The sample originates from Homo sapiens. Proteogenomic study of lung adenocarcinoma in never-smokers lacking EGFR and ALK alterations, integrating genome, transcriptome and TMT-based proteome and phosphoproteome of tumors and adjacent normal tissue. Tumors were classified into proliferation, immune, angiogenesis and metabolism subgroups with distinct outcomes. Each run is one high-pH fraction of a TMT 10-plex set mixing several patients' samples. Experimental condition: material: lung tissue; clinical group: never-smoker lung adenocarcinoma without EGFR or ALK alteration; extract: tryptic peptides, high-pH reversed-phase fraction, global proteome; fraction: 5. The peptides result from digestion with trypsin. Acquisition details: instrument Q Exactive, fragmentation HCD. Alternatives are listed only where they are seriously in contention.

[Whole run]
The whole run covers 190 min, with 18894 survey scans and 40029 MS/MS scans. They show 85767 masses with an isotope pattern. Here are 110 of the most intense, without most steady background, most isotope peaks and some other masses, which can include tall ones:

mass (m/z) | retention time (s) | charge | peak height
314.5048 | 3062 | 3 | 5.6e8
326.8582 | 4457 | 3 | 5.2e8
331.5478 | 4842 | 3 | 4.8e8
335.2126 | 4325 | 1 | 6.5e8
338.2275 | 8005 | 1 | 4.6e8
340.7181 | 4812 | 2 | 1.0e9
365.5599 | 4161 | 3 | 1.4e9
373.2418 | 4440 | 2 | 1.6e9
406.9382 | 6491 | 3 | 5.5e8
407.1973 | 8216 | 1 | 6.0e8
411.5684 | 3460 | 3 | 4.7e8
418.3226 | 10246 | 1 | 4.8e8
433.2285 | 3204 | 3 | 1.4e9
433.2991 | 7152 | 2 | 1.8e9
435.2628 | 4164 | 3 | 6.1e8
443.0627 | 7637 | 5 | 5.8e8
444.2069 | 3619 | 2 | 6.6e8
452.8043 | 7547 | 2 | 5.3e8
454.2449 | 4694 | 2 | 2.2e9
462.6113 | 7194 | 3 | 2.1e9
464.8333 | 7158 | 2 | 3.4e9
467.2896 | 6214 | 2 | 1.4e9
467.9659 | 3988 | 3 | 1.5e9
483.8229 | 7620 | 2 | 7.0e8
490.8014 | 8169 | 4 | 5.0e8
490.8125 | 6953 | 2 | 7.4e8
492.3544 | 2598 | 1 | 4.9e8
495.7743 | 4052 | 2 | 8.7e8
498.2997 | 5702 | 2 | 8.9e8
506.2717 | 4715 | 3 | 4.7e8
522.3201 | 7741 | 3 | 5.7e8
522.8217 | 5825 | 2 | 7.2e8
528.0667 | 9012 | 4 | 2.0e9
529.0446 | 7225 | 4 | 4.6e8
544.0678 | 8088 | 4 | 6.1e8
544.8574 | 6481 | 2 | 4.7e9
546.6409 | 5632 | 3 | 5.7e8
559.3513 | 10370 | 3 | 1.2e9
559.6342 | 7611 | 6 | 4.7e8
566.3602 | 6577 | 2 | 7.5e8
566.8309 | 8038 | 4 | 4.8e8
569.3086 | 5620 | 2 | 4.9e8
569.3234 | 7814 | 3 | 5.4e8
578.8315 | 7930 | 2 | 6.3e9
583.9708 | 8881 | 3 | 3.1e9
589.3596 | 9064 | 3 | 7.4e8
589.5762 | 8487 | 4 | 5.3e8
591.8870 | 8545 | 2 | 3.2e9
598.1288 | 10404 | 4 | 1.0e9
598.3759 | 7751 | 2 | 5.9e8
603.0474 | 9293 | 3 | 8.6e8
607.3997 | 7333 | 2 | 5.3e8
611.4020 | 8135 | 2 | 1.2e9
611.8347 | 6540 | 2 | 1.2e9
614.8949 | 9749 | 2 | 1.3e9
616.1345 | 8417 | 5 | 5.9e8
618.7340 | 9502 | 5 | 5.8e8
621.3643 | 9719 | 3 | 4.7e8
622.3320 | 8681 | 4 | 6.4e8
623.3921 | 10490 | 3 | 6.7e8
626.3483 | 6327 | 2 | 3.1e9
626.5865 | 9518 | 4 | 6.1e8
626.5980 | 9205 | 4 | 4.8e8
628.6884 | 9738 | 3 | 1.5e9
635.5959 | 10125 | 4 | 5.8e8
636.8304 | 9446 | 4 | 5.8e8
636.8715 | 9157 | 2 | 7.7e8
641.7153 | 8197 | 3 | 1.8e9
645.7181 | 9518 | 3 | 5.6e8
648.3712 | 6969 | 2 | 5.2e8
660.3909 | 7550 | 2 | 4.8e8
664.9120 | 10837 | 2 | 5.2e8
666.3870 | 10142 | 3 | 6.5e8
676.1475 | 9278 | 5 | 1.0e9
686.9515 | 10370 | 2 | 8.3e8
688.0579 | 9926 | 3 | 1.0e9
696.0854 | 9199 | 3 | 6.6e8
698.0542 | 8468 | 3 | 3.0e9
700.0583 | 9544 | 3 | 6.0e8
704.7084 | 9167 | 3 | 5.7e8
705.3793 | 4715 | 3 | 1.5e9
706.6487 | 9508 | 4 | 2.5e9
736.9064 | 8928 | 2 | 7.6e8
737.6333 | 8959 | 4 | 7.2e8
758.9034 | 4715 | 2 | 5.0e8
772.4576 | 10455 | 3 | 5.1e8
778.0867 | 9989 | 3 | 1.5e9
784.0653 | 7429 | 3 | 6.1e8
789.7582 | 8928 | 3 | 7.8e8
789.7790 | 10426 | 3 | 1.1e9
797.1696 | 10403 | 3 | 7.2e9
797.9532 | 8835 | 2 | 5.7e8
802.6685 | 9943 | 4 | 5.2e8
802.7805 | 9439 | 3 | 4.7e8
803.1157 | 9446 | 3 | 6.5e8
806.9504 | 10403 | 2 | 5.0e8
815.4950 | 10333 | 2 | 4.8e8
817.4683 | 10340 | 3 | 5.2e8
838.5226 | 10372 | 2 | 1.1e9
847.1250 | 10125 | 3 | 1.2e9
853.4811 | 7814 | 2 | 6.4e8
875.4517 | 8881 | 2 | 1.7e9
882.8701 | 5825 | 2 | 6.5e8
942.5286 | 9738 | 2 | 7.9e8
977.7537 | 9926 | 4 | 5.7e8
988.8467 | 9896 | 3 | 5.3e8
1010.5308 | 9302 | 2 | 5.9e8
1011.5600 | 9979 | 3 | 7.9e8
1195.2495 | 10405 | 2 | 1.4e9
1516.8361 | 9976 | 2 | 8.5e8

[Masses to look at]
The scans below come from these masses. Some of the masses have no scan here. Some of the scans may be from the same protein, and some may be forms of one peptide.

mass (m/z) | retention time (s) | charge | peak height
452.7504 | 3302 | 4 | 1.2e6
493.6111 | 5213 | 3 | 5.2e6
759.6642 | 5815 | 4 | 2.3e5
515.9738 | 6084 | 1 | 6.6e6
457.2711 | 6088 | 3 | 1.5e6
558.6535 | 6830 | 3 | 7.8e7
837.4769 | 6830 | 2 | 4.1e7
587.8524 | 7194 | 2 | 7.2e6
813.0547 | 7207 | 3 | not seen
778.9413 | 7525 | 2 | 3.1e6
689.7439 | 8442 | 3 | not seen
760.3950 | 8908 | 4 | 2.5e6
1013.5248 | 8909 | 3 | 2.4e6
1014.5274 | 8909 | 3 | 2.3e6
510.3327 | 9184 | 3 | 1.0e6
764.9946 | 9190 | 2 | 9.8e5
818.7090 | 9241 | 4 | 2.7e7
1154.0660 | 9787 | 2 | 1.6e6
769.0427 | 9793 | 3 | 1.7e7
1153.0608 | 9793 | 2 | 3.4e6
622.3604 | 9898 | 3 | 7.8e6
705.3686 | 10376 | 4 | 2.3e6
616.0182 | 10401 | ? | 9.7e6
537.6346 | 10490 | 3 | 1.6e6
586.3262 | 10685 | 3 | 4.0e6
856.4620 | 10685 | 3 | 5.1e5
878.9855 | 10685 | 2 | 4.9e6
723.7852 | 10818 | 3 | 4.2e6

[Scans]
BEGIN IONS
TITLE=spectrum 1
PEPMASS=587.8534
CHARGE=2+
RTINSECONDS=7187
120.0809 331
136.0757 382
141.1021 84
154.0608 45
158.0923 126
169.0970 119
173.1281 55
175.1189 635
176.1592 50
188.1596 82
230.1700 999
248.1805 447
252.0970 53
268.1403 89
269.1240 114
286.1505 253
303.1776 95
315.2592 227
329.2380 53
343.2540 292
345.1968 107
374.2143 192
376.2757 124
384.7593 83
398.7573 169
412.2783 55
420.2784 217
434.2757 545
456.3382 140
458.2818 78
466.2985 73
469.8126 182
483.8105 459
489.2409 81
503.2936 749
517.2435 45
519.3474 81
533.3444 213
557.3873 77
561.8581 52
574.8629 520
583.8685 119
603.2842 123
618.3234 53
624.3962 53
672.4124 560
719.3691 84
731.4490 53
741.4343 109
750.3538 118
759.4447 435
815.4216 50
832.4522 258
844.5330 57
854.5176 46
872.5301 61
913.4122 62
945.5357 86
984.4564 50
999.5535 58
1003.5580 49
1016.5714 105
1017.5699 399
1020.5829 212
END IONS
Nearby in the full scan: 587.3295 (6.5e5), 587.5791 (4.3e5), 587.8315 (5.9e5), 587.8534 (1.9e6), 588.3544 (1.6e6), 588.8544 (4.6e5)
Identified fragments: 175.1189 (y1) | 303.1776 (y2) | 503.2936 (y4) | 618.3234 (y5) | 719.3691 (y6) | 832.4522 (y7) | 343.2540 (b1) | 456.3382 (b2) | 557.3873 (b3) | 672.4124 (b4) | 759.4447 (b5) | 872.5301 (b6) | 158.0923 (y1-NH3) | 286.1505 (y2-NH3) | 815.4216 (y7-NH3) | 741.4343 (b5-H2O) | 854.5176 (b6-H2O) | 315.2592 (a1) | 731.4490 (a5) | 844.5330 (a6) | 230.1700 (whole tag)
Suggested sequence: [TMT6plex]-ILTDSIQR
Match probability: 99%
Protein: Endoplasmic reticulum metallopeptidase 1 (ERMP1, Q7Z2K6)

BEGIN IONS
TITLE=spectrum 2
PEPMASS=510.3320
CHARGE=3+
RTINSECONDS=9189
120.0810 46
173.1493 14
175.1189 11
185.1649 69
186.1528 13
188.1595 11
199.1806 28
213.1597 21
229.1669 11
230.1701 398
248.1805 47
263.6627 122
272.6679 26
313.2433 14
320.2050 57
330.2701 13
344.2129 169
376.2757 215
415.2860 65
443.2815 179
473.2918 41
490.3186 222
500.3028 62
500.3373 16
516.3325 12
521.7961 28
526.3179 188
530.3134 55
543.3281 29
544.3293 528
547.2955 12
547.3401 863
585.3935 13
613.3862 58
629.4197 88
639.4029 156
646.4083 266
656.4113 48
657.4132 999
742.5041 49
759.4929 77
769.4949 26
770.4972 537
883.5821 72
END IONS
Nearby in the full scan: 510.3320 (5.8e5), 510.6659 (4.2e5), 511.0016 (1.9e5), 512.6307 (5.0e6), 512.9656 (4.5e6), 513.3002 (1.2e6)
Identified fragments: 376.2757 (y1) | 490.3186 (y2) | 547.3401 (y3) | 646.4083 (y4) | 759.4929 (y5) | 344.2129 (b1) | 443.2815 (b2) | 544.3293 (b3) | 657.4132 (b4) | 770.4972 (b5) | 883.5821 (b6) | 473.2918 (y2-NH3) | 530.3134 (y3-NH3) | 526.3179 (b3-H2O) | 639.4029 (b4-H2O) | 415.2860 (a2) | 516.3325 (a3) | 629.4197 (a4) | 742.5041 (a5) | 185.1649 (LV-CO internal) | 213.1597 (LV internal) | 230.1701 (whole tag)
Suggested sequence: [TMT6plex]-NVTLILVGNK[TMT6plex]
Match probability: 99%
Protein: Ras-related and estrogen-regulated growth inhibitor (RERG, Q96A58)

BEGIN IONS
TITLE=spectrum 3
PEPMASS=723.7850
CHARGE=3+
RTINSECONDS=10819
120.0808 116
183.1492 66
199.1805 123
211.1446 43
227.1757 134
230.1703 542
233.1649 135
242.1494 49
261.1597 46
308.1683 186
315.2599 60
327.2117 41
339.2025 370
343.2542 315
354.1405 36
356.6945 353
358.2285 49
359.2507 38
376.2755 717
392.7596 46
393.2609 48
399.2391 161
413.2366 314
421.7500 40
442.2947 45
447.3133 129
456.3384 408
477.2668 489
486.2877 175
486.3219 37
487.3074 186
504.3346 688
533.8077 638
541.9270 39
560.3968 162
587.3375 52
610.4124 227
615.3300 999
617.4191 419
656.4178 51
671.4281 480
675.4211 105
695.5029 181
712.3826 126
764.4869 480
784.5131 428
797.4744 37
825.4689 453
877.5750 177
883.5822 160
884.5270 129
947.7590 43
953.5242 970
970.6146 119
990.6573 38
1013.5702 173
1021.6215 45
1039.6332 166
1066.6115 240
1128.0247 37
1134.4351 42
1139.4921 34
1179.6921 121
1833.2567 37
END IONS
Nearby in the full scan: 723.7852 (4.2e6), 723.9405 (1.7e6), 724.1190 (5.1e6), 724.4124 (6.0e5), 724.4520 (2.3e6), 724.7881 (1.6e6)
Identified fragments: 376.2755 (y1) | 504.3346 (y2) | 617.4191 (y3) | 764.4869 (y4) | 877.5750 (y5) | 990.6573 (y6) | 358.2285 (b1) | 486.2877 (b2) | 615.3300 (b3) | 712.3826 (b4) | 825.4689 (b5) | 953.5242 (b6) | 1066.6115 (b7) | 1179.6921 (b8) | 359.2507 (y1-NH3) | 486.3219 (y2-H2O) | 487.3074 (y2-NH3) | 587.3375 (a3) | 797.4744 (a5) | 183.1492 (PI-CO internal) | 199.1805 (IL-CO internal) | 211.1446 (PI internal) | 227.1757 (IL internal) | 233.1649 (IF-CO internal) | 242.1494 (IQ internal) | 261.1597 (IF internal) | 339.2025 (PIQ internal) | 120.0808 (immonium F) | 230.1703 (whole tag)
Suggested sequence: [TMT6plex]-QQEPIQILLIFLQK[TMT6plex]
Match probability: 99%
Protein: SCY1-like protein 2 (SCYL2, Q6P3W7)

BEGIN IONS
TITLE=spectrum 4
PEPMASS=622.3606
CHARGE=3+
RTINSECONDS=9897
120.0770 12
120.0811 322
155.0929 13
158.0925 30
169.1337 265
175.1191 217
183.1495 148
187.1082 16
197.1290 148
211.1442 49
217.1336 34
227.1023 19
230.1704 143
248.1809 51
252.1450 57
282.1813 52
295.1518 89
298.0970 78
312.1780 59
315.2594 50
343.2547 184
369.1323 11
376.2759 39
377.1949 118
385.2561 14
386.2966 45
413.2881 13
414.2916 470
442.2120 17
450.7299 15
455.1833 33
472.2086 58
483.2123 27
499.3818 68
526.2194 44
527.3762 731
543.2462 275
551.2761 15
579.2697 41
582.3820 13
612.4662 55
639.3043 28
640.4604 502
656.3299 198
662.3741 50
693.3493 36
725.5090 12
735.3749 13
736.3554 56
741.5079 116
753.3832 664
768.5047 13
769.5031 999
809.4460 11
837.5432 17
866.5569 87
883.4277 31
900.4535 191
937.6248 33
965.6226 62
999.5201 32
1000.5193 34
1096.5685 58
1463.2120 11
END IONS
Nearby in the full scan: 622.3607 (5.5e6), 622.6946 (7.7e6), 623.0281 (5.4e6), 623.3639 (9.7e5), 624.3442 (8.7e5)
Identified fragments: 175.1191 (y1) | 312.1780 (y2) | 472.2086 (y3) | 543.2462 (y4) | 656.3299 (y5) | 753.3832 (y6) | 377.1949 (y6^2) | 900.4535 (y7) | 450.7299 (y7^2) | 999.5201 (y8) | 1096.5685 (y9) | 343.2547 (b1) | 414.2916 (b2) | 527.3762 (b3) | 640.4604 (b4) | 769.5031 (b5) | 866.5569 (b6) | 965.6226 (b7) | 158.0925 (y1-NH3) | 295.1518 (y2-NH3) | 455.1833 (y3-NH3) | 526.2194 (y4-NH3) | 639.3043 (y5-NH3) | 736.3554 (y6-NH3) | 883.4277 (y7-NH3) | 442.2120 (y7-NH3^2) | 315.2594 (a1) | 386.2966 (a2) | 499.3818 (a3) | 612.4662 (a4) | 741.5079 (a5) | 937.6248 (a7) | 169.1337 (PV-CO internal) | 183.1495 (PI-CO internal) | 197.1290 (PV internal) | 211.1442 (PI internal) | 227.1023 (EP internal) | 282.1813 (PIA internal) | 298.0970 (C[Carbamidomethyl]H internal) | 369.1323 (AC[Carbamidomethyl]H internal) | 579.2697 (PIAC[Carbamidomethyl]H internal) | 120.0811 (immonium F) | 230.1704 (whole tag) | 1000.5193 (y8 13C)
Suggested sequence: [TMT6plex]-LALLEPVFPIAC[Carbamidomethyl]HR
Match probability: 99%
Protein: M-phase phosphoprotein 8 (MPHOSPH8, Q99549)

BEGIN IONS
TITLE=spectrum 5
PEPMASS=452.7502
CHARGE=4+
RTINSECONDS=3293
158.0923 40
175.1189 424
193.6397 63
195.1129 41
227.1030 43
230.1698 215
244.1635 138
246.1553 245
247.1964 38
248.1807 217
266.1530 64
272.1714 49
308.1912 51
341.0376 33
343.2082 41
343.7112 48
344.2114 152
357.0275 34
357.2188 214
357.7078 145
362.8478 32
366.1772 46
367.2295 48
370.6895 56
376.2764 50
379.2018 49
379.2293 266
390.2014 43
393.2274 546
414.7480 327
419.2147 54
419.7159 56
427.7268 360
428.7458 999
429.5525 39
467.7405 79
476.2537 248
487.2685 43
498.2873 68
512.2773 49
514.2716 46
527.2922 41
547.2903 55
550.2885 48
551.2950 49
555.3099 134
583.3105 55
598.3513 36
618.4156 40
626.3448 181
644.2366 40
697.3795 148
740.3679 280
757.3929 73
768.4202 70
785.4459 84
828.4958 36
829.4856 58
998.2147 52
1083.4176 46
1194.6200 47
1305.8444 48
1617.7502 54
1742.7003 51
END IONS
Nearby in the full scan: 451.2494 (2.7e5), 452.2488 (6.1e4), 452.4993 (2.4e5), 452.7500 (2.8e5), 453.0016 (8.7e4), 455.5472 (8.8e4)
Identified fragments: 175.1189 (y1) | 246.1553 (y2) | 266.1530 (y4^2) | 757.3929 (y6) | 379.2018 (y6^2) | 427.7268 (y7^2) | 476.2537 (y8^2) | 547.2903 (y10^2) | 193.6397 (b1^2) | 357.7078 (b5^2) | 785.4459 (b6) | 393.2274 (b6^2) | 428.7458 (b7^2) | 158.0923 (y1-NH3) | 514.2716 (y4-NH3) | 740.3679 (y6-NH3) | 370.6895 (y6-NH3^2) | 419.2147 (y7-NH3^2) | 467.7405 (y8-NH3^2) | 498.2873 (b2-NH3) | 555.3099 (b3-NH3) | 626.3448 (b4-NH3) | 697.3795 (b5-NH3) | 768.4202 (b6-NH3) | 195.1129 (PP internal) | 227.1030 (PE internal) | 230.1698 (whole tag) | 419.7159 (y7-NH3^2 13C)
Suggested sequence: [TMT6plex]-REGAAAAPPPEREAR picked at isotope +1
Match probability: 99%
Protein: Endoplasmic reticulum metallopeptidase 1 (ERMP1, Q7Z2K6)

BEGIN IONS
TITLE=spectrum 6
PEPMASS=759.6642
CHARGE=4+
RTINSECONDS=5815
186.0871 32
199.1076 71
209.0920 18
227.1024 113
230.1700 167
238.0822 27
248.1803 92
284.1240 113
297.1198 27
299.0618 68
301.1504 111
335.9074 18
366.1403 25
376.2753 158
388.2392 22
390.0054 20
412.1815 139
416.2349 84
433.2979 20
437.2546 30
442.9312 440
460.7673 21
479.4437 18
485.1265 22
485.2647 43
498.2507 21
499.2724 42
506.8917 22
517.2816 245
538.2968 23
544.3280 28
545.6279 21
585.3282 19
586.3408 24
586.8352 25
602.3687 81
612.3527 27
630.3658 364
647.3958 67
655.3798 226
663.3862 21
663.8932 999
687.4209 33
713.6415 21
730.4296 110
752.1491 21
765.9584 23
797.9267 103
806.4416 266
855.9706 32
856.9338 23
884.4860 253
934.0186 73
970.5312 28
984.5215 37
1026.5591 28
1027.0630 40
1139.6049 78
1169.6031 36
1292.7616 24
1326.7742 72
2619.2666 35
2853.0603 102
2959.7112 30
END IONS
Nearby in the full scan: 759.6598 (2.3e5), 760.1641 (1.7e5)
Identified fragments: 376.2753 (y1) | 1326.7742 (y10) | 663.8932 (y10^2) | 442.9312 (y10^3) | 806.4416 (y13^2) | 855.9706 (y14^2) | 884.4860 (y15^2) | 934.0186 (y16^2) | 1026.5591 (y18^2) | 1139.6049 (y20^2) | 416.2349 (b2) | 517.2816 (b3) | 630.3658 (b4) | 984.5215 (b7) | 1169.6031 (b9) | 655.3798 (y10-NH3^2) | 797.9267 (y13-NH3^2) | 499.2724 (b3-H2O) | 612.3527 (b4-H2O) | 388.2392 (a2) | 602.3687 (a4) | 186.0871 (GQ internal) | 199.1076 (PE-CO internal) | 209.0920 (PE-H2O internal) | 227.1024 (PE internal) | 284.1240 (PEG internal) | 412.1815 (QPEG internal) | 230.1700 (whole tag) | 1027.0630 (y18^2 13C)
Suggested sequence: [TMT6plex]-GETLQPEGQVGVP[Oxidation]GDP[Oxidation]GLRGQP[Oxidation]GRK[TMT6plex]
Match probability: 40%
Competing matches: anything else - 60%
Protein: Collagen alpha-3(IV) chain (COL4A3, Q01955), if the peptide is right

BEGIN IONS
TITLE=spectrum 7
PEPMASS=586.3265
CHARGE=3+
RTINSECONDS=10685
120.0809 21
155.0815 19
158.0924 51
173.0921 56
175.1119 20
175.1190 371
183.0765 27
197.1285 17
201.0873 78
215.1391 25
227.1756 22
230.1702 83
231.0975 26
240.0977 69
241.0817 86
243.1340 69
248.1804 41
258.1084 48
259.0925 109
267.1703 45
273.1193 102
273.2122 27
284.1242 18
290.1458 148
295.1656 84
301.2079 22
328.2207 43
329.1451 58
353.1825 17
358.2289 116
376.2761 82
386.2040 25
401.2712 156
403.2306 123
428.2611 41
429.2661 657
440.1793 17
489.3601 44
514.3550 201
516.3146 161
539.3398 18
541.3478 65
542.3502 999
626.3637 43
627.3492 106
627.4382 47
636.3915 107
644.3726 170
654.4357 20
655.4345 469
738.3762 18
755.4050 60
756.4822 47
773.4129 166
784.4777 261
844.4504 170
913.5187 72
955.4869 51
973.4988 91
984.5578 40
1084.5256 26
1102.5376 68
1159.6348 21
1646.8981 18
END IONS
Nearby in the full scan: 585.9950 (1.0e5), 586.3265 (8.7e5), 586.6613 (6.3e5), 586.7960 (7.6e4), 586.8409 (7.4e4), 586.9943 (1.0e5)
Identified fragments: 175.1190 (y1) | 290.1458 (y2) | 403.2306 (y3) | 516.3146 (y4) | 644.3726 (y5) | 773.4129 (y6) | 844.4504 (y7) | 973.4988 (y8) | 1102.5376 (y9) | 301.2079 (b1) | 358.2289 (b2) | 429.2661 (b3) | 542.3502 (b4) | 655.4345 (b5) | 784.4777 (b6) | 913.5187 (b7) | 984.5578 (b8) | 158.0924 (y1-NH3) | 273.1193 (y2-NH3) | 386.2040 (y3-NH3) | 626.3637 (y5-H2O) | 627.3492 (y5-NH3) | 755.4050 (y6-H2O) | 955.4869 (y8-H2O) | 1084.5256 (y9-H2O) | 273.2122 (a1) | 401.2712 (a3) | 514.3550 (a4) | 627.4382 (a5) | 756.4822 (a6) | 173.0921 (EA-CO internal) | 183.0765 (EA-H2O internal) | 201.0873 (EA internal) | 215.1391 (LE-CO internal) | 227.1756 (LL internal) | 231.0975 (EE-CO internal) | 240.0977 (EQ-H2O internal) | 241.0817 (EE-H2O internal) | 243.1340 (LE internal) | 258.1084 (EQ internal) | 259.0925 (EE internal) | 329.1451 (AEQ internal) | 230.1702 (whole tag)
Suggested sequence: [TMT6plex]-AGALLEEAEQLLDR
Match probability: 99%
Protein: T-complex protein 1 subunit epsilon (CCT5, P48643)

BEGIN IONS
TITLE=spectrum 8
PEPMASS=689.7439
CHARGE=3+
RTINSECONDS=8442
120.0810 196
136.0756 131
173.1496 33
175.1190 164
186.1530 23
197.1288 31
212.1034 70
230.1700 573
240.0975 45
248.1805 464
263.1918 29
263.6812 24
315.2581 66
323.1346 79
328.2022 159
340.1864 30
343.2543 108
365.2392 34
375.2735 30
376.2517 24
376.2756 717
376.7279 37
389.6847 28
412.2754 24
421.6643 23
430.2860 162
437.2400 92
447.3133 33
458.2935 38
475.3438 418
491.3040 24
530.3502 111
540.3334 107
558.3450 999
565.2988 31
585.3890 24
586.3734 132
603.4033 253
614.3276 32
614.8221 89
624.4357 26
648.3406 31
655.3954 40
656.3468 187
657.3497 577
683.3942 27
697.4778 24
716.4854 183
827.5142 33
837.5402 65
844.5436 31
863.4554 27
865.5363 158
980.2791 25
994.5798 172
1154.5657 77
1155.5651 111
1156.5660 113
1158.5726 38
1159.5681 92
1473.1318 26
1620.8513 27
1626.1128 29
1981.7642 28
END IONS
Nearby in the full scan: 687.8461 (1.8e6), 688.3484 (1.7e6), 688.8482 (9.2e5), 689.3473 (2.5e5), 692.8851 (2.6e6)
Identified fragments: 376.2756 (y1) | 475.3438 (y2) | 603.4033 (y3) | 716.4854 (y4) | 844.5436 (y5) | 343.2543 (b1) | 430.2860 (b2) | 558.3450 (b3) | 655.3954 (b4) | 865.5363 (b6) | 994.5798 (b7) | 585.3890 (y3-H2O) | 586.3734 (y3-NH3) | 827.5142 (y5-NH3) | 412.2754 (b2-H2O) | 540.3334 (b3-H2O) | 315.2581 (a1) | 530.3502 (a3) | 837.5402 (a6) | 340.1864 (PLE internal) | 437.2400 (PPLE internal) | 565.2988 (PPLEQ internal) | 230.1700 (whole tag)
Suggested sequence: [TMT6plex]-LSQPPLEQTQLQVK[TMT6plex]
Match probability: 99%
Protein: BRCA2-interacting transcriptional repressor EMSY (EMSY, Q7Z589)

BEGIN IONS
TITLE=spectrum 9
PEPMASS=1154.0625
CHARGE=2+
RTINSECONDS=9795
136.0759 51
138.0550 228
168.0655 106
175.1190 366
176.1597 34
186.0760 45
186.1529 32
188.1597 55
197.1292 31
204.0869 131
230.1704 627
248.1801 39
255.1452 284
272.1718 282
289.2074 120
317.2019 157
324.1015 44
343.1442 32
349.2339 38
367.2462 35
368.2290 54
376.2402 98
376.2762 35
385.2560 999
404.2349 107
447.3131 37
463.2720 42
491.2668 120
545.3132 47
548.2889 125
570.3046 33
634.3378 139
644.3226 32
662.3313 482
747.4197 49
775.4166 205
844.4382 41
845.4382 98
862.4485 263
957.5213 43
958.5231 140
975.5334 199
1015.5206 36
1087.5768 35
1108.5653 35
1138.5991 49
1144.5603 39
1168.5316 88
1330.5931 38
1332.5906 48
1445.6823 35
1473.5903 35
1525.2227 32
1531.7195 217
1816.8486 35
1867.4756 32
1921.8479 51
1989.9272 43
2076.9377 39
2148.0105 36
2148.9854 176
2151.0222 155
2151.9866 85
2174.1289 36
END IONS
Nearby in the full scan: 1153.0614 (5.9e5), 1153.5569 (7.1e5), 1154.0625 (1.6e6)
Identified fragments: 175.1190 (y1) | 272.1718 (y2) | 385.2560 (y3) | 1330.5931 (y10) | 317.2019 (b1) | 404.2349 (b2) | 491.2668 (b3) | 548.2889 (b4) | 662.3313 (b5) | 775.4166 (b6) | 862.4485 (b7) | 975.5334 (b8) | 1138.5991 (b9) | 255.1452 (y2-NH3) | 367.2462 (y3-H2O) | 368.2290 (y3-NH3) | 644.3226 (b5-H2O) | 844.4382 (b7-H2O) | 957.5213 (b8-H2O) | 289.2074 (a1) | 376.2402 (a2) | 463.2720 (a3) | 634.3378 (a5) | 747.4197 (a6) | 324.1015 (YC[Carbamidomethyl] internal) | 136.0759 (immonium Y) | 230.1704 (whole tag) | 845.4382 (b7-H2O 13C) | 958.5231 (b8-H2O 13C)
Suggested sequence: [TMT6plex]-SSSGNISLYC[Carbamidomethyl]C[Carbamidomethyl]SIFDLPR picked at isotope +2
Match probability: 99%
Protein: Thiopurine S-methyltransferase (TPMT, P51580)

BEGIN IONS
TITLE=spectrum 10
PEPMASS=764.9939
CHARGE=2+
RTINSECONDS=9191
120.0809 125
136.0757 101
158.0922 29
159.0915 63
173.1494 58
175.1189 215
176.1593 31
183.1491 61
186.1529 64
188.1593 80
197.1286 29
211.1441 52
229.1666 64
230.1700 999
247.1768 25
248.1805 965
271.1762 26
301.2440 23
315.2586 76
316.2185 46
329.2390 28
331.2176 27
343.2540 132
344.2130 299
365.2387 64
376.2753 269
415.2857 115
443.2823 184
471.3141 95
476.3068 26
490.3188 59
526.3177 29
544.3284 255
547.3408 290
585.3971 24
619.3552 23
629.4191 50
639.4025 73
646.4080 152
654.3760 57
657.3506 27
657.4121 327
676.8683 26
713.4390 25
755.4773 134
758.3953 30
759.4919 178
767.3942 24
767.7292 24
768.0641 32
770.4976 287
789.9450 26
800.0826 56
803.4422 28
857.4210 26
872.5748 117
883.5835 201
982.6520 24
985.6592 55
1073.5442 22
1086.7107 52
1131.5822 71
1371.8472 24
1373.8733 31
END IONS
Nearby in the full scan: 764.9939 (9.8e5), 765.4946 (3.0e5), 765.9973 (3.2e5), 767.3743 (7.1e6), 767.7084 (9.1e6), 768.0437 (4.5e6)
Same neutral mass as scan 2, at another charge and at about the same time. Shared peaks include scan 2's b4, b5, b6, y1, y2, y3, y4 and y5.
Identified fragments: 376.2753 (y1) | 490.3188 (y2) | 547.3408 (y3) | 646.4080 (y4) | 759.4919 (y5) | 872.5748 (y6) | 985.6592 (y7) | 1086.7107 (y8) | 344.2130 (b1) | 443.2823 (b2) | 544.3284 (b3) | 657.4121 (b4) | 770.4976 (b5) | 883.5835 (b6) | 982.6520 (b7) | 526.3177 (b3-H2O) | 639.4025 (b4-H2O) | 316.2185 (a1) | 415.2857 (a2) | 629.4191 (a4) | 230.1700 (whole tag)
Suggested sequence: [TMT6plex]-NVTLILVGNK[TMT6plex]
Match probability: 99%
Protein: Ras-related and estrogen-regulated growth inhibitor (RERG, Q96A58)

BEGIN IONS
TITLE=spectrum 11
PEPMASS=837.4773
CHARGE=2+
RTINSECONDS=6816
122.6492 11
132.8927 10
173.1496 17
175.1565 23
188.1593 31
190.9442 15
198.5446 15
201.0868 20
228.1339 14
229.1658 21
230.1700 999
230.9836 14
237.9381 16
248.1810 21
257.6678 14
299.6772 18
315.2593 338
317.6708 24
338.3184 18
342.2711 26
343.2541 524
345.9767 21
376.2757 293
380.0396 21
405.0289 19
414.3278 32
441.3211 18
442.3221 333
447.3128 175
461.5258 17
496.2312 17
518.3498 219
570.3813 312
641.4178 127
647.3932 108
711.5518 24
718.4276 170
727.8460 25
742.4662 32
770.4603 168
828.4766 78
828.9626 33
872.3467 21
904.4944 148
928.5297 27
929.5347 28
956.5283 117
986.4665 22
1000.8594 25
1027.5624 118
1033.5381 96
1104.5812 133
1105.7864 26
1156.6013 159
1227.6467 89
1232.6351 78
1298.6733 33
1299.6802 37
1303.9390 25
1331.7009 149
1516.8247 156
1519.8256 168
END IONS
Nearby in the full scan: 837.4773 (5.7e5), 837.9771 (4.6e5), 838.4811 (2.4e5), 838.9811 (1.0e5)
Identified fragments: 376.2757 (y1) | 447.3128 (y2) | 518.3498 (y3) | 647.3932 (y4) | 718.4276 (y5) | 904.4944 (y7) | 1033.5381 (y8) | 1104.5812 (y9) | 1232.6351 (y10) | 1331.7009 (y11) | 343.2541 (b1) | 442.3221 (b2) | 570.3813 (b3) | 641.4178 (b4) | 770.4603 (b5) | 956.5283 (b7) | 1027.5624 (b8) | 1156.6013 (b9) | 1227.6467 (b10) | 1298.6733 (b11) | 315.2593 (a1) | 414.3278 (a2) | 742.4662 (a5) | 928.5297 (a7) | 828.4766 (p-H2O^2) | 828.9626 (p-NH3^2) | 201.0868 (AE internal) | 228.1339 (VQ internal) | 230.1700 (whole tag) | 929.5347 (a7 13C) | 1299.6802 (b11 13C)
Suggested sequence: [TMT6plex]-IVQAEGEAEAAK[TMT6plex]
Match probability: 99%
Protein: Prohibitin-2 (PHB2, Q99623)

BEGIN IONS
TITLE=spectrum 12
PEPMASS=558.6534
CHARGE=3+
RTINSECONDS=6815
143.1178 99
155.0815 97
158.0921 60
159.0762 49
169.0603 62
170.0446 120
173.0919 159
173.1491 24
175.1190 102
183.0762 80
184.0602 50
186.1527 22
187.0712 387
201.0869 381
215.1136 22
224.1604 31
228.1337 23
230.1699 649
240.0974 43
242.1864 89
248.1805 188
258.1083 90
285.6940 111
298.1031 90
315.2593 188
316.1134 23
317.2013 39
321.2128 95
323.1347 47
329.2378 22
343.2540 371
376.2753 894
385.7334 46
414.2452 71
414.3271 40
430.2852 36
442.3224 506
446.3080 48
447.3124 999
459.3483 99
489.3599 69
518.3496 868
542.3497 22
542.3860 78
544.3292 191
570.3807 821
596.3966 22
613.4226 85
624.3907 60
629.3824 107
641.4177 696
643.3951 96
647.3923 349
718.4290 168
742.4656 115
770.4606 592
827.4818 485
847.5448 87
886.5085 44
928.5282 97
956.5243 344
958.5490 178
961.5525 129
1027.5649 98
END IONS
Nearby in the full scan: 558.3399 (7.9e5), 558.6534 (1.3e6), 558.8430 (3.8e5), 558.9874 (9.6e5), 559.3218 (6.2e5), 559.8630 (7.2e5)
The same neutral mass as scan 11, in a different charge state and at about the same time. The peaks in common include scan 11's b5, b7, b8, y1, y2, y3, y4 and y5.
Identified fragments: 376.2753 (y1) | 447.3124 (y2) | 224.1604 (y2^2) | 518.3496 (y3) | 647.3923 (y4) | 718.4290 (y5) | 343.2540 (b1) | 442.3224 (b2) | 570.3807 (b3) | 641.4177 (b4) | 770.4606 (b5) | 827.4818 (b6) | 956.5243 (b7) | 1027.5649 (b8) | 430.2852 (y2-NH3) | 629.3824 (y4-H2O) | 624.3907 (b4-NH3) | 315.2593 (a1) | 414.3271 (a2) | 542.3860 (a3) | 613.4226 (a4) | 742.4656 (a5) | 928.5282 (a7) | 159.0762 (EG-CO internal) | 169.0603 (EG-H2O internal) | 173.0919 (AE-CO internal) | 183.0762 (AE-H2O internal) | 187.0712 (EG internal) | 201.0869 (AE internal) | 228.1337 (VQ internal) | 240.0974 (AEG-H2O internal) | 258.1083 (AEG internal) | 298.1031 (EGE-H2O internal) | 316.1134 (EGE internal) | 230.1699 (whole tag)
Suggested sequence: [TMT6plex]-IVQAEGEAEAAK[TMT6plex]
Match probability: 99%
Protein: Prohibitin-2 (PHB2, Q99623)

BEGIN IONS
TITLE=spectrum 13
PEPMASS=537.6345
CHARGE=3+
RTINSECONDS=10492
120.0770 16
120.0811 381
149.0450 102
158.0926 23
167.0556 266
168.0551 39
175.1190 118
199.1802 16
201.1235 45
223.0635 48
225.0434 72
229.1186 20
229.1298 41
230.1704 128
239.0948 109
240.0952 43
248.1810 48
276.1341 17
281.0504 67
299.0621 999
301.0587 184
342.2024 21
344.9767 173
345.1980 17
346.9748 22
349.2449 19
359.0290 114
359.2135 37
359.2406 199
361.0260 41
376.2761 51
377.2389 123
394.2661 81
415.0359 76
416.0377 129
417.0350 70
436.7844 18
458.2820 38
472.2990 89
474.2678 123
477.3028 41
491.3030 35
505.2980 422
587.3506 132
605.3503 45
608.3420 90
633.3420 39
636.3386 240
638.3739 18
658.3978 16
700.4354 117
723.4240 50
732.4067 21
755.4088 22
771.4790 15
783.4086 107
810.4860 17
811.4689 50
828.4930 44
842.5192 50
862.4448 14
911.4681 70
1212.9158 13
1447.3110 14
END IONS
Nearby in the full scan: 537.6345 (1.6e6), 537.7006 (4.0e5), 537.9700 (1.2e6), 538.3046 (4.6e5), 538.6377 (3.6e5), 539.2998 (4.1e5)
Identified fragments: 175.1190 (y1) | 359.2406 (y3) | 474.2678 (y4) | 587.3506 (y5) | 700.4354 (y6) | 828.4930 (y7) | 377.2389 (b1) | 505.2980 (b2) | 636.3386 (b3) | 783.4086 (b4) | 911.4681 (b5) | 158.0926 (y1-NH3) | 229.1298 (y2-NH3) | 810.4860 (y7-H2O) | 811.4689 (y7-NH3) | 349.2449 (a1) | 477.3028 (a2) | 608.3420 (a3) | 755.4088 (a4) | 201.1235 (ID-CO internal) | 229.1186 (ID internal) | 276.1341 (FQ internal) | 342.2024 (LID internal) | 120.0811 (immonium F) | 230.1704 (whole tag)
Suggested sequence: [TMT6plex]-FQMFQLIDIAR
Match probability: 99%
Protein: RAF proto-oncogene serine/threonine-protein kinase (RAF1, P04049)

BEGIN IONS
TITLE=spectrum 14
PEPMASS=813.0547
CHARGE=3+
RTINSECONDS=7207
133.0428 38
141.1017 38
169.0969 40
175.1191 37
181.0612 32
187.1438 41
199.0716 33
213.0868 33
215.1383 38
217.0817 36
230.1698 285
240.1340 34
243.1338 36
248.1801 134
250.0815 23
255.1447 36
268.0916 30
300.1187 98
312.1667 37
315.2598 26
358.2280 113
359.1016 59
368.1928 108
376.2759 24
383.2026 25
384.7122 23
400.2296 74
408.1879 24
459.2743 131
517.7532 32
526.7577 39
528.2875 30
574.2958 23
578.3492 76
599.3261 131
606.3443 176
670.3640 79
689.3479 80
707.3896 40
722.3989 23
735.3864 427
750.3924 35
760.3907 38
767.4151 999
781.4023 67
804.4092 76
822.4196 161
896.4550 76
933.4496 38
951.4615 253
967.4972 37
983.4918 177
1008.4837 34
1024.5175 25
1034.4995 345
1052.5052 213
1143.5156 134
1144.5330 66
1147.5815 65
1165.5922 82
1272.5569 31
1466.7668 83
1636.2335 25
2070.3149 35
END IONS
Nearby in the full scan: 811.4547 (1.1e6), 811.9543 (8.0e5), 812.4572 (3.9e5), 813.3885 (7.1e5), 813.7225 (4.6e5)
Identified fragments: 175.1191 (y1) | 400.2296 (y4) | 528.2875 (y5) | 599.3261 (y6) | 670.3640 (y7) | 767.4151 (y8) | 896.4550 (y9) | 983.4918 (y10) | 1143.5156 (y11) | 1272.5569 (y12) | 358.2280 (b1) | 459.2743 (b2) | 606.3443 (b3) | 735.3864 (b4) | 822.4196 (b5) | 951.4615 (b6) | 1052.5052 (b7) | 1165.5922 (b8) | 255.1447 (y2-NH3) | 312.1667 (y3-NH3) | 383.2026 (y4-NH3) | 750.3924 (y8-NH3) | 804.4092 (b5-H2O) | 933.4496 (b6-H2O) | 1034.4995 (b7-H2O) | 1147.5815 (b8-H2O) | 578.3492 (a3) | 707.3896 (a4) | 1024.5175 (a7) | 141.1017 (PA-CO internal) | 169.0969 (PA internal) | 187.1438 (TL-CO internal) | 199.0716 (ES-H2O internal) | 215.1383 (TL internal) | 217.0817 (ES internal) | 240.1340 (PAA internal) | 243.1338 (LE internal) | 368.1928 (PAAQ internal) | 133.0428 (immonium C(cam)) | 230.1698 (whole tag)
Suggested sequence: [TMT6plex]-QTFESETLEC[Carbamidomethyl]SEPAAQAGPR
Match probability: 99%
Protein: Dedicator of cytokinesis protein 8 (DOCK8, Q8NF50)

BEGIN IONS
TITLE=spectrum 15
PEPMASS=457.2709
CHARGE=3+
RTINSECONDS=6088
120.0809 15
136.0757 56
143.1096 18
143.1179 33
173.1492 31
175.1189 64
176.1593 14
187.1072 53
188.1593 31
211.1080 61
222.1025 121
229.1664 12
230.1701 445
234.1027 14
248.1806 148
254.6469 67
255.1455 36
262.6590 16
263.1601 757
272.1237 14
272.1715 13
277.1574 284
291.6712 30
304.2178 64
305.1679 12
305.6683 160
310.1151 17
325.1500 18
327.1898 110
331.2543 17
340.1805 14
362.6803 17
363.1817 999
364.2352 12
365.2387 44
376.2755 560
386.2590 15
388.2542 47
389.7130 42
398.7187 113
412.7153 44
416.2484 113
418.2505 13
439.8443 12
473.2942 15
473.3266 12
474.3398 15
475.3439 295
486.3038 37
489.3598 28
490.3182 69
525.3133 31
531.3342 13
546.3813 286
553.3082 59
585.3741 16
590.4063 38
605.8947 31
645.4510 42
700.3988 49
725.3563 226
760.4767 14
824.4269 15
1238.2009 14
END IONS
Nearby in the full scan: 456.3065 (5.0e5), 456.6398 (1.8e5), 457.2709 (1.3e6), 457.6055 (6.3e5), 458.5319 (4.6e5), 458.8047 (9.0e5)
Identified fragments: 376.2755 (y1) | 475.3439 (y2) | 546.3813 (y3) | 645.4510 (y4) | 760.4767 (y5) | 416.2484 (b1) | 553.3082 (b2) | 277.1574 (b2^2) | 305.6683 (b3^2) | 725.3563 (b4) | 363.1817 (b4^2) | 824.4269 (b5) | 412.7153 (b5^2) | 388.2542 (a1) | 525.3133 (a2) | 272.1237 (GDV internal) | 310.1151 (HGD internal) | 230.1701 (whole tag)
Suggested sequence: [TMT6plex]-WHGDVAVK[TMT6plex]
Match probability: 99%
Protein: RAF proto-oncogene serine/threonine-protein kinase (RAF1, P04049) (or a close relative)

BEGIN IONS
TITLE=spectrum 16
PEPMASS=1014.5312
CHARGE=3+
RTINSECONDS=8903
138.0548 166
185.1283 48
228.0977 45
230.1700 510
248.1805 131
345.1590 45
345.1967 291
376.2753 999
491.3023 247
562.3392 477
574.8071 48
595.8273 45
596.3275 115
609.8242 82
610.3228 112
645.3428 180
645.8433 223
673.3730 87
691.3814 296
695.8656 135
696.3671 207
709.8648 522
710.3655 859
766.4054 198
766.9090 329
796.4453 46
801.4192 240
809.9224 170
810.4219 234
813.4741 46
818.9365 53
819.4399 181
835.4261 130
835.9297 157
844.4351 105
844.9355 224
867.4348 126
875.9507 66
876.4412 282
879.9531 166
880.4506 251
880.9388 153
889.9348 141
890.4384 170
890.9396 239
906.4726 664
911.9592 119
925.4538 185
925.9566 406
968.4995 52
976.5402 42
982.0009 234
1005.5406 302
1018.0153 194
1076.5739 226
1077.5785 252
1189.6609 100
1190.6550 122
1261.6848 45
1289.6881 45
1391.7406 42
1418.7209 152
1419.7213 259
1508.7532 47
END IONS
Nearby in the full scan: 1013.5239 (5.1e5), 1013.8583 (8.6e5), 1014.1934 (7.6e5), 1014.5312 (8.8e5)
Identified fragments: 376.2753 (y1) | 491.3023 (y2) | 562.3392 (y3) | 691.3814 (y4) | 819.4399 (y5) | 906.4726 (y6) | 1005.5406 (y7) | 1076.5739 (y8) | 1189.6609 (y9) | 345.1967 (b1) | 813.4741 (b5) | 976.5402 (b6) | 609.8242 (b10^2) | 1289.6881 (b11) | 645.3428 (b11^2) | 1418.7209 (b12) | 709.8648 (b12^2) | 766.4054 (b13^2) | 809.9224 (b14^2) | 889.9348 (b15^2) | 925.4538 (b16^2) | 982.0009 (b17^2) | 673.3730 (y4-H2O) | 796.4453 (b5-NH3) | 880.9388 (b15-H2O^2) | 1261.6848 (a11) | 185.1283 (AL internal) | 345.1590 (C[Carbamidomethyl]AL internal) | 230.1700 (whole tag) | 610.3228 (b10^2 13C) | 645.8433 (b11^2 13C) | 710.3655 (b12^2 13C) | 766.9090 (b13^2 13C) | 810.4219 (b14^2 13C) | 890.4384 (b15^2 13C) | 890.9396 (b15^2 13C2) | 925.9566 (b16^2 13C) | 1077.5785 (y8 13C) | 1190.6550 (y9 13C) | 1419.7213 (b12 13C)
Suggested sequence: [TMT6plex]-DNRVVYGGGAAEISC[Carbamidomethyl]ALAVSQEADK[TMT6plex] picked at isotope +3
Match probability: 99%
Protein: T-complex protein 1 subunit epsilon (CCT5, P48643)

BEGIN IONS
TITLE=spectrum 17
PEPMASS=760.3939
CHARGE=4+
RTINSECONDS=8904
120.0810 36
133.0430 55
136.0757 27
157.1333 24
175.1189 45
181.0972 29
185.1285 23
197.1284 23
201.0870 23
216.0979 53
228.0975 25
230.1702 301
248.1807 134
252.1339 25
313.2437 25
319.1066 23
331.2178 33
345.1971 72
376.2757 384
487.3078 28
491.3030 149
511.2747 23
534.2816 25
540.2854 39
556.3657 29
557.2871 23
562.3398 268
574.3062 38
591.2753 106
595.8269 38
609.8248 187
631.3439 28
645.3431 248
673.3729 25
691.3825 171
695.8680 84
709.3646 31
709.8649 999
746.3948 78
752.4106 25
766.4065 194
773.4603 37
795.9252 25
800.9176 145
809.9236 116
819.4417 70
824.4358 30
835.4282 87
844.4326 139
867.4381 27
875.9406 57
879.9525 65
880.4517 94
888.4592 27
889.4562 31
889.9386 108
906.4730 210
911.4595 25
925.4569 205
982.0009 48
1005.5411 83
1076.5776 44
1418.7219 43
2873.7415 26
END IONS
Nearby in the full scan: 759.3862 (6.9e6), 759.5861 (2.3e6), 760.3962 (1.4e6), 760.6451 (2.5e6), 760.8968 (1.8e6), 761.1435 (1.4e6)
Identified fragments: 376.2757 (y1) | 491.3030 (y2) | 562.3398 (y3) | 691.3825 (y4) | 819.4417 (y5) | 906.4730 (y6) | 1005.5411 (y7) | 1076.5776 (y8) | 345.1971 (b1) | 574.3062 (b9^2) | 609.8248 (b10^2) | 645.3431 (b11^2) | 1418.7219 (b12) | 709.8649 (b12^2) | 766.4065 (b13^2) | 809.9236 (b14^2) | 889.9386 (b15^2) | 925.4569 (b16^2) | 982.0009 (b17^2) | 673.3729 (y4-H2O) | 888.4592 (y6-H2O) | 800.9176 (b14-H2O^2) | 157.1333 (AL-CO internal) | 185.1285 (AL internal) | 201.0870 (AE internal) | 216.0979 (SQ internal) | 319.1066 (SC[Carbamidomethyl]A internal) | 133.0430 (immonium C(cam)) | 136.0757 (immonium Y) | 230.1702 (whole tag)
Suggested sequence: [TMT6plex]-DNRVVYGGGAAEISC[Carbamidomethyl]ALAVSQEADK[TMT6plex]
Match probability: 99%
Protein: T-complex protein 1 subunit epsilon (CCT5, P48643)

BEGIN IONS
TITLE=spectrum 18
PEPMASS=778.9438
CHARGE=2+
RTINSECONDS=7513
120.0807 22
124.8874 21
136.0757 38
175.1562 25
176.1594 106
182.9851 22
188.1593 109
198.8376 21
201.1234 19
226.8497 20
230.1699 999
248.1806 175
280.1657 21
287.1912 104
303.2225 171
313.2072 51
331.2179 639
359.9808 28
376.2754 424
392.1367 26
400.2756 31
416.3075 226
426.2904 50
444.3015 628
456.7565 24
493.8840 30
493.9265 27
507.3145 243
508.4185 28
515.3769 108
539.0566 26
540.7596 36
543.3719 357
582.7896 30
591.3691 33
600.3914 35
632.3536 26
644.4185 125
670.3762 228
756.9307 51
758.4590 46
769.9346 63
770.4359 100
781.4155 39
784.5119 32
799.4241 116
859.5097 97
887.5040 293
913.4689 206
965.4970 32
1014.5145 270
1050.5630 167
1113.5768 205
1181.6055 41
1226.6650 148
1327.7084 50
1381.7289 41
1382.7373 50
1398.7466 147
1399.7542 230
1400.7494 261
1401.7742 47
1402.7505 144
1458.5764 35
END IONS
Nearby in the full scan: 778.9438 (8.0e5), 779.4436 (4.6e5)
Identified fragments: 376.2754 (y1) | 507.3145 (y2) | 670.3762 (y3) | 799.4241 (y4) | 913.4689 (y5) | 1014.5145 (y6) | 1113.5768 (y7) | 1226.6650 (y8) | 331.2179 (b1) | 444.3015 (b2) | 543.3719 (b3) | 644.4185 (b4) | 758.4590 (b5) | 887.5040 (b6) | 1050.5630 (b7) | 1181.6055 (b8) | 781.4155 (y4-H2O) | 426.2904 (b2-H2O) | 303.2225 (a1) | 416.3075 (a2) | 515.3769 (a3) | 859.5097 (a6) | 769.9346 (p-H2O^2) | 770.4359 (p-NH3^2) | 201.1234 (VT internal) | 136.0757 (immonium Y) | 230.1699 (whole tag)
Suggested sequence: [TMT6plex]-TIVTNEYMK[TMT6plex]
Match probability: 99%
Protein: Phosphatidylinositol transfer protein beta isoform (PITPNB, P48739)

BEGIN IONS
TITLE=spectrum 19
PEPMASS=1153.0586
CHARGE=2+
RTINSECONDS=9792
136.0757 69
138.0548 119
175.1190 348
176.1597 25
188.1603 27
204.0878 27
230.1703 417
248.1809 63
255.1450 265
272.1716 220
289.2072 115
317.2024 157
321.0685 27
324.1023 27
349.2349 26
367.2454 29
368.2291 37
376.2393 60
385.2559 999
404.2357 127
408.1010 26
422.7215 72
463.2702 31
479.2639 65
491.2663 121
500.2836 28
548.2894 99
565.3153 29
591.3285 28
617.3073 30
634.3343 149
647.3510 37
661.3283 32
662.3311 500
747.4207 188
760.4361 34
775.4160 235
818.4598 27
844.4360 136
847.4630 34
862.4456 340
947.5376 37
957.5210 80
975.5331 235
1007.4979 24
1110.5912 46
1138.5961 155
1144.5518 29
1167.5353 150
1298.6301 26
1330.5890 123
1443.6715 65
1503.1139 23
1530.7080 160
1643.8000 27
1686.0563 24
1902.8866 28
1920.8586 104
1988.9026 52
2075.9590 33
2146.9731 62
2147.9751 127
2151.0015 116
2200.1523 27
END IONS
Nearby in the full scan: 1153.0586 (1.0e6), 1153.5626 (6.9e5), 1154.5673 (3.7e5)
Identified fragments: 175.1190 (y1) | 272.1716 (y2) | 385.2559 (y3) | 500.2836 (y4) | 647.3510 (y5) | 760.4361 (y6) | 847.4630 (y7) | 1007.4979 (y8) | 1167.5353 (y9) | 1330.5890 (y10) | 1443.6715 (y11) | 1530.7080 (y12) | 1643.8000 (y13) | 317.2024 (b1) | 404.2357 (b2) | 491.2663 (b3) | 548.2894 (b4) | 662.3311 (b5) | 775.4160 (b6) | 862.4456 (b7) | 975.5331 (b8) | 1138.5961 (b9) | 1298.6301 (b10) | 1920.8586 (b15) | 255.1450 (y2-NH3) | 367.2454 (y3-H2O) | 368.2291 (y3-NH3) | 844.4360 (b7-H2O) | 957.5210 (b8-H2O) | 289.2072 (a1) | 376.2393 (a2) | 463.2702 (a3) | 634.3343 (a5) | 747.4207 (a6) | 947.5376 (a8) | 1144.5518 (p-NH3^2) | 321.0685 (C[Carbamidomethyl]C[Carbamidomethyl] internal) | 324.1023 (YC[Carbamidomethyl] internal) | 408.1010 (C[Carbamidomethyl]C[Carbamidomethyl]S internal) | 136.0757 (immonium Y) | 230.1703 (whole tag)
Suggested sequence: [TMT6plex]-SSSGNISLYC[Carbamidomethyl]C[Carbamidomethyl]SIFDLPR
Match probability: 99%
Protein: Thiopurine S-methyltransferase (TPMT, P51580)

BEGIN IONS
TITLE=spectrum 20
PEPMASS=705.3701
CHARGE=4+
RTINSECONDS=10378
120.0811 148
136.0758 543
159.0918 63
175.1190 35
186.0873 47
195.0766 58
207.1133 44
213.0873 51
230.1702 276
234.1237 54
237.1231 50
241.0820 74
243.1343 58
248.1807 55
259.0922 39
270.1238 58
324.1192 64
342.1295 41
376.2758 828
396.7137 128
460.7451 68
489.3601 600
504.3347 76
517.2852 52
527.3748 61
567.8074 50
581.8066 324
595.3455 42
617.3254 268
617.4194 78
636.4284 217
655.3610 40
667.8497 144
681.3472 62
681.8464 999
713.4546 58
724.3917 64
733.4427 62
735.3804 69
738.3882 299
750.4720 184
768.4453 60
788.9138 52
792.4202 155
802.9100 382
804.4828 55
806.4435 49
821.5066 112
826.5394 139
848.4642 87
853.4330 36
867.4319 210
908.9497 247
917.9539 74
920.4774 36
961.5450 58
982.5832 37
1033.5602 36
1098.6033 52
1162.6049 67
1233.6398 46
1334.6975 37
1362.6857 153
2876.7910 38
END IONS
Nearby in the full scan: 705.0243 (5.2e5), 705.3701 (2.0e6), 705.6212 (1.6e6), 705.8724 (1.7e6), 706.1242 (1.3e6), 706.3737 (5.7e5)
Identified fragments: 376.2758 (y1) | 489.3601 (y2) | 636.4284 (y3) | 750.4720 (y4) | 821.5066 (y5) | 792.4202 (b4) | 396.7137 (b4^2) | 920.4774 (b5) | 460.7451 (b5^2) | 1033.5602 (b6) | 517.2852 (b6^2) | 1162.6049 (b7) | 581.8066 (b7^2) | 1233.6398 (b8) | 617.3254 (b8^2) | 1362.6857 (b9) | 681.8464 (b9^2) | 738.3882 (b10^2) | 802.9100 (b11^2) | 867.4319 (b12^2) | 917.9539 (b13^2) | 733.4427 (y4-NH3) | 804.4828 (y5-NH3) | 908.9497 (b13-H2O^2) | 1334.6975 (a9) | 186.0873 (AN internal) | 241.0820 (EE-H2O internal) | 243.1343 (LE internal) | 259.0922 (EE internal) | 120.0811 (immonium F) | 136.0758 (immonium Y) | 230.1702 (whole tag)
Suggested sequence: [TMT6plex]-RYQDQLEAEIEETYANFIK[TMT6plex]
Match probability: 99%
Protein: Atlastin-2 (ATL2, Q8NHH9)

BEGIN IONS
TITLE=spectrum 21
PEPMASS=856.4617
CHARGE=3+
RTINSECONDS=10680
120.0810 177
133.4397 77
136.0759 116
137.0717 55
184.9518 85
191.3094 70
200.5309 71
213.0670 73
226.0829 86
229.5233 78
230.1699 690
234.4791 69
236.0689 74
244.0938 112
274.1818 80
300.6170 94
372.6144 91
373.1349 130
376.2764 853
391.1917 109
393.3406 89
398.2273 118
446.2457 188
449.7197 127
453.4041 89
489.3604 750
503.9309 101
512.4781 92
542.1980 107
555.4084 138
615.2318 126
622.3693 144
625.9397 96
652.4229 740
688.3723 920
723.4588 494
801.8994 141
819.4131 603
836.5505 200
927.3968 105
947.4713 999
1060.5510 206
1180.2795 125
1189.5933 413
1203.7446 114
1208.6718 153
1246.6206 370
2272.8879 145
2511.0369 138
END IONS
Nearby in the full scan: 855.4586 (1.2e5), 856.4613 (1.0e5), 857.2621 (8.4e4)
Identified fragments: 376.2764 (y1) | 489.3604 (y2) | 652.4229 (y3) | 723.4588 (y4) | 836.5505 (y5) | 1208.6718 (y8) | 446.2457 (b2) | 688.3723 (b4) | 819.4131 (b5) | 947.4713 (b6) | 1060.5510 (b7) | 1189.5933 (b8) | 1246.6206 (b9) | 226.0829 (NE-H2O internal) | 244.0938 (NE internal) | 373.1349 (NEE internal) | 136.0759 (immonium Y) | 230.1699 (whole tag)
Suggested sequence: [TMT6plex]-TDLEMQIEGLNEELAYLK[TMT6plex]
Match probability: 99%
Protein: Keratin, type I cytoskeletal 15 (KRT15, P19012) (or a close relative), a common contaminant

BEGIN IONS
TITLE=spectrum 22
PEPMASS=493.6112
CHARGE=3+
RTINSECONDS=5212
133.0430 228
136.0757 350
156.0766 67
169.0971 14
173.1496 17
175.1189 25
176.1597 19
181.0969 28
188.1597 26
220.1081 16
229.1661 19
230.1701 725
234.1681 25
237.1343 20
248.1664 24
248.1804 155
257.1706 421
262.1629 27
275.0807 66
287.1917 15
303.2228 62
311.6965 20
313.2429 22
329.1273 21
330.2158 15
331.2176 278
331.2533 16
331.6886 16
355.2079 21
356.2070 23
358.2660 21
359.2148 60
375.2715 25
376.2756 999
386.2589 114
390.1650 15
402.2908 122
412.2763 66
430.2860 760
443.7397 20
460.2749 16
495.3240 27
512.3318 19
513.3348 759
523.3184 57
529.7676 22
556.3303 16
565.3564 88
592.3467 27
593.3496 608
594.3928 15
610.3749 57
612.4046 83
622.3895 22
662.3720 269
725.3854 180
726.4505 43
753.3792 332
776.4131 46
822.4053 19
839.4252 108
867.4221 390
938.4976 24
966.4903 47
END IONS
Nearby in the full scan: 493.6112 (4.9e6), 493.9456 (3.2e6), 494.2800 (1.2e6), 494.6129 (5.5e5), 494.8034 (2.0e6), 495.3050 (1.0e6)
Identified fragments: 376.2756 (y1) | 513.3348 (y2) | 257.1706 (y2^2) | 612.4046 (y3) | 726.4505 (y4) | 443.7397 (y5^2) | 331.2176 (b1) | 430.2860 (b2) | 593.3496 (b3) | 753.3792 (b4) | 867.4221 (b5) | 966.4903 (b6) | 358.2660 (y1-H2O) | 495.3240 (y2-H2O) | 594.3928 (y3-H2O) | 412.2763 (b2-H2O) | 303.2228 (a1) | 402.2908 (a2) | 565.3564 (a3) | 725.3854 (a4) | 839.4252 (a5) | 938.4976 (a6) | 237.1343 (VH internal) | 275.0807 (C[Carbamidomethyl]N internal) | 133.0430 (immonium C(cam)) | 136.0757 (immonium Y) | 230.1701 (whole tag)
Suggested sequence: [TMT6plex]-TVYC[Carbamidomethyl]NVHK[TMT6plex]
Match probability: 99%
Protein: Transcription intermediary factor 1-beta (TRIM28, Q13263)

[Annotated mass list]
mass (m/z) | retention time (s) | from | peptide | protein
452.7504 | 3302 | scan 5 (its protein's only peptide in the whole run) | [TMT6plex]-REGAAAAPPPEREAR picked at isotope +1 | ERMP1 (rests on one peptide)
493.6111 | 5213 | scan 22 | [TMT6plex]-TVYC[Carbamidomethyl]NVHK[TMT6plex] | TRIM28
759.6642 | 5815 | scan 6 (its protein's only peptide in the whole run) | [TMT6plex]-GETLQPEGQVGVP[Oxidation]GDP[Oxidation]GLRGQP[Oxidation]GRK[TMT6plex] (only a guess) | COL4A3, if the peptide is right (rests on one peptide)
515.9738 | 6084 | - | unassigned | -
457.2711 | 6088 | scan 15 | [TMT6plex]-WHGDVAVK[TMT6plex] | RAF1 (or a close relative)
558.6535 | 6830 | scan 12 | [TMT6plex]-IVQAEGEAEAAK[TMT6plex] | PHB2
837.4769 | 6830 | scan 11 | [TMT6plex]-IVQAEGEAEAAK[TMT6plex] | PHB2
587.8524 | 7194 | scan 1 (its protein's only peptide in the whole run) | [TMT6plex]-ILTDSIQR | ERMP1 (rests on one peptide)
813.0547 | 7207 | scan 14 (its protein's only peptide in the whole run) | [TMT6plex]-QTFESETLEC[Carbamidomethyl]SEPAAQAGPR | DOCK8 (rests on one peptide)
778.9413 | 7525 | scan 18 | [TMT6plex]-TIVTNEYMK[TMT6plex] | PITPNB
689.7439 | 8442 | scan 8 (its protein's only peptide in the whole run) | [TMT6plex]-LSQPPLEQTQLQVK[TMT6plex] | EMSY (rests on one peptide)
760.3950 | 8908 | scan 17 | [TMT6plex]-DNRVVYGGGAAEISC[Carbamidomethyl]ALAVSQEADK[TMT6plex] | CCT5
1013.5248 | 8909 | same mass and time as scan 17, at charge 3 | [TMT6plex]-DNRVVYGGGAAEISC[Carbamidomethyl]ALAVSQEADK[TMT6plex] | CCT5
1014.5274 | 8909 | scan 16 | [TMT6plex]-DNRVVYGGGAAEISC[Carbamidomethyl]ALAVSQEADK[TMT6plex] picked at isotope +3 | CCT5
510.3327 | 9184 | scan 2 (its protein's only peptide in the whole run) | [TMT6plex]-NVTLILVGNK[TMT6plex] | RERG (rests on one peptide)
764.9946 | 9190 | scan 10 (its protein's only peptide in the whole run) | [TMT6plex]-NVTLILVGNK[TMT6plex] | RERG (rests on one peptide)
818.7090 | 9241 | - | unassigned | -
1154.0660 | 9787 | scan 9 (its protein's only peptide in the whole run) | [TMT6plex]-SSSGNISLYC[Carbamidomethyl]C[Carbamidomethyl]SIFDLPR picked at isotope +2 | TPMT (rests on one peptide)
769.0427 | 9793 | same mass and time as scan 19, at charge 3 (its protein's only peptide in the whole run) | [TMT6plex]-SSSGNISLYC[Carbamidomethyl]C[Carbamidomethyl]SIFDLPR | TPMT (rests on one peptide)
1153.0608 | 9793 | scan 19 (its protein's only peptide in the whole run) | [TMT6plex]-SSSGNISLYC[Carbamidomethyl]C[Carbamidomethyl]SIFDLPR | TPMT (rests on one peptide)
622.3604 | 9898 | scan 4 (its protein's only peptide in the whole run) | [TMT6plex]-LALLEPVFPIAC[Carbamidomethyl]HR | MPHOSPH8 (rests on one peptide)
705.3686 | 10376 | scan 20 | [TMT6plex]-RYQDQLEAEIEETYANFIK[TMT6plex] | ATL2
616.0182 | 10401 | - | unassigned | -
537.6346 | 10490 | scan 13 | [TMT6plex]-FQMFQLIDIAR | RAF1
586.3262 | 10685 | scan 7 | [TMT6plex]-AGALLEEAEQLLDR | CCT5
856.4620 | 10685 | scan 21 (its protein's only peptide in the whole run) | [TMT6plex]-TDLEMQIEGLNEELAYLK[TMT6plex] | KRT15 (or a close relative), a contaminant (rests on one peptide)
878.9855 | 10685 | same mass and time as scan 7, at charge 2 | [TMT6plex]-AGALLEEAEQLLDR | CCT5
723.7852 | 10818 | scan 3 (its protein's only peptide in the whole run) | [TMT6plex]-QQEPIQILLIFLQK[TMT6plex] | SCYL2 (rests on one peptide)

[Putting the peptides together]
- Scans 1 and 5: 2 peptides of Endoplasmic reticulum metallopeptidase 1 (ERMP1, Q7Z2K6). These scans cover residues 20-34 and 363-370 of its 904 residues.
- Scans 7, 16 and 17: 2 peptides of T-complex protein 1 subunit epsilon (CCT5, P48643). These scans cover residues 113-126 and 415-439 of its 541 residues.
- Scans 13 and 15: 2 peptides of RAF proto-oncogene serine/threonine-protein kinase (RAF1, P04049). These scans cover residues 368-375 and 440-450 of its 648 residues. 1 of the peptides could also come from a close relative.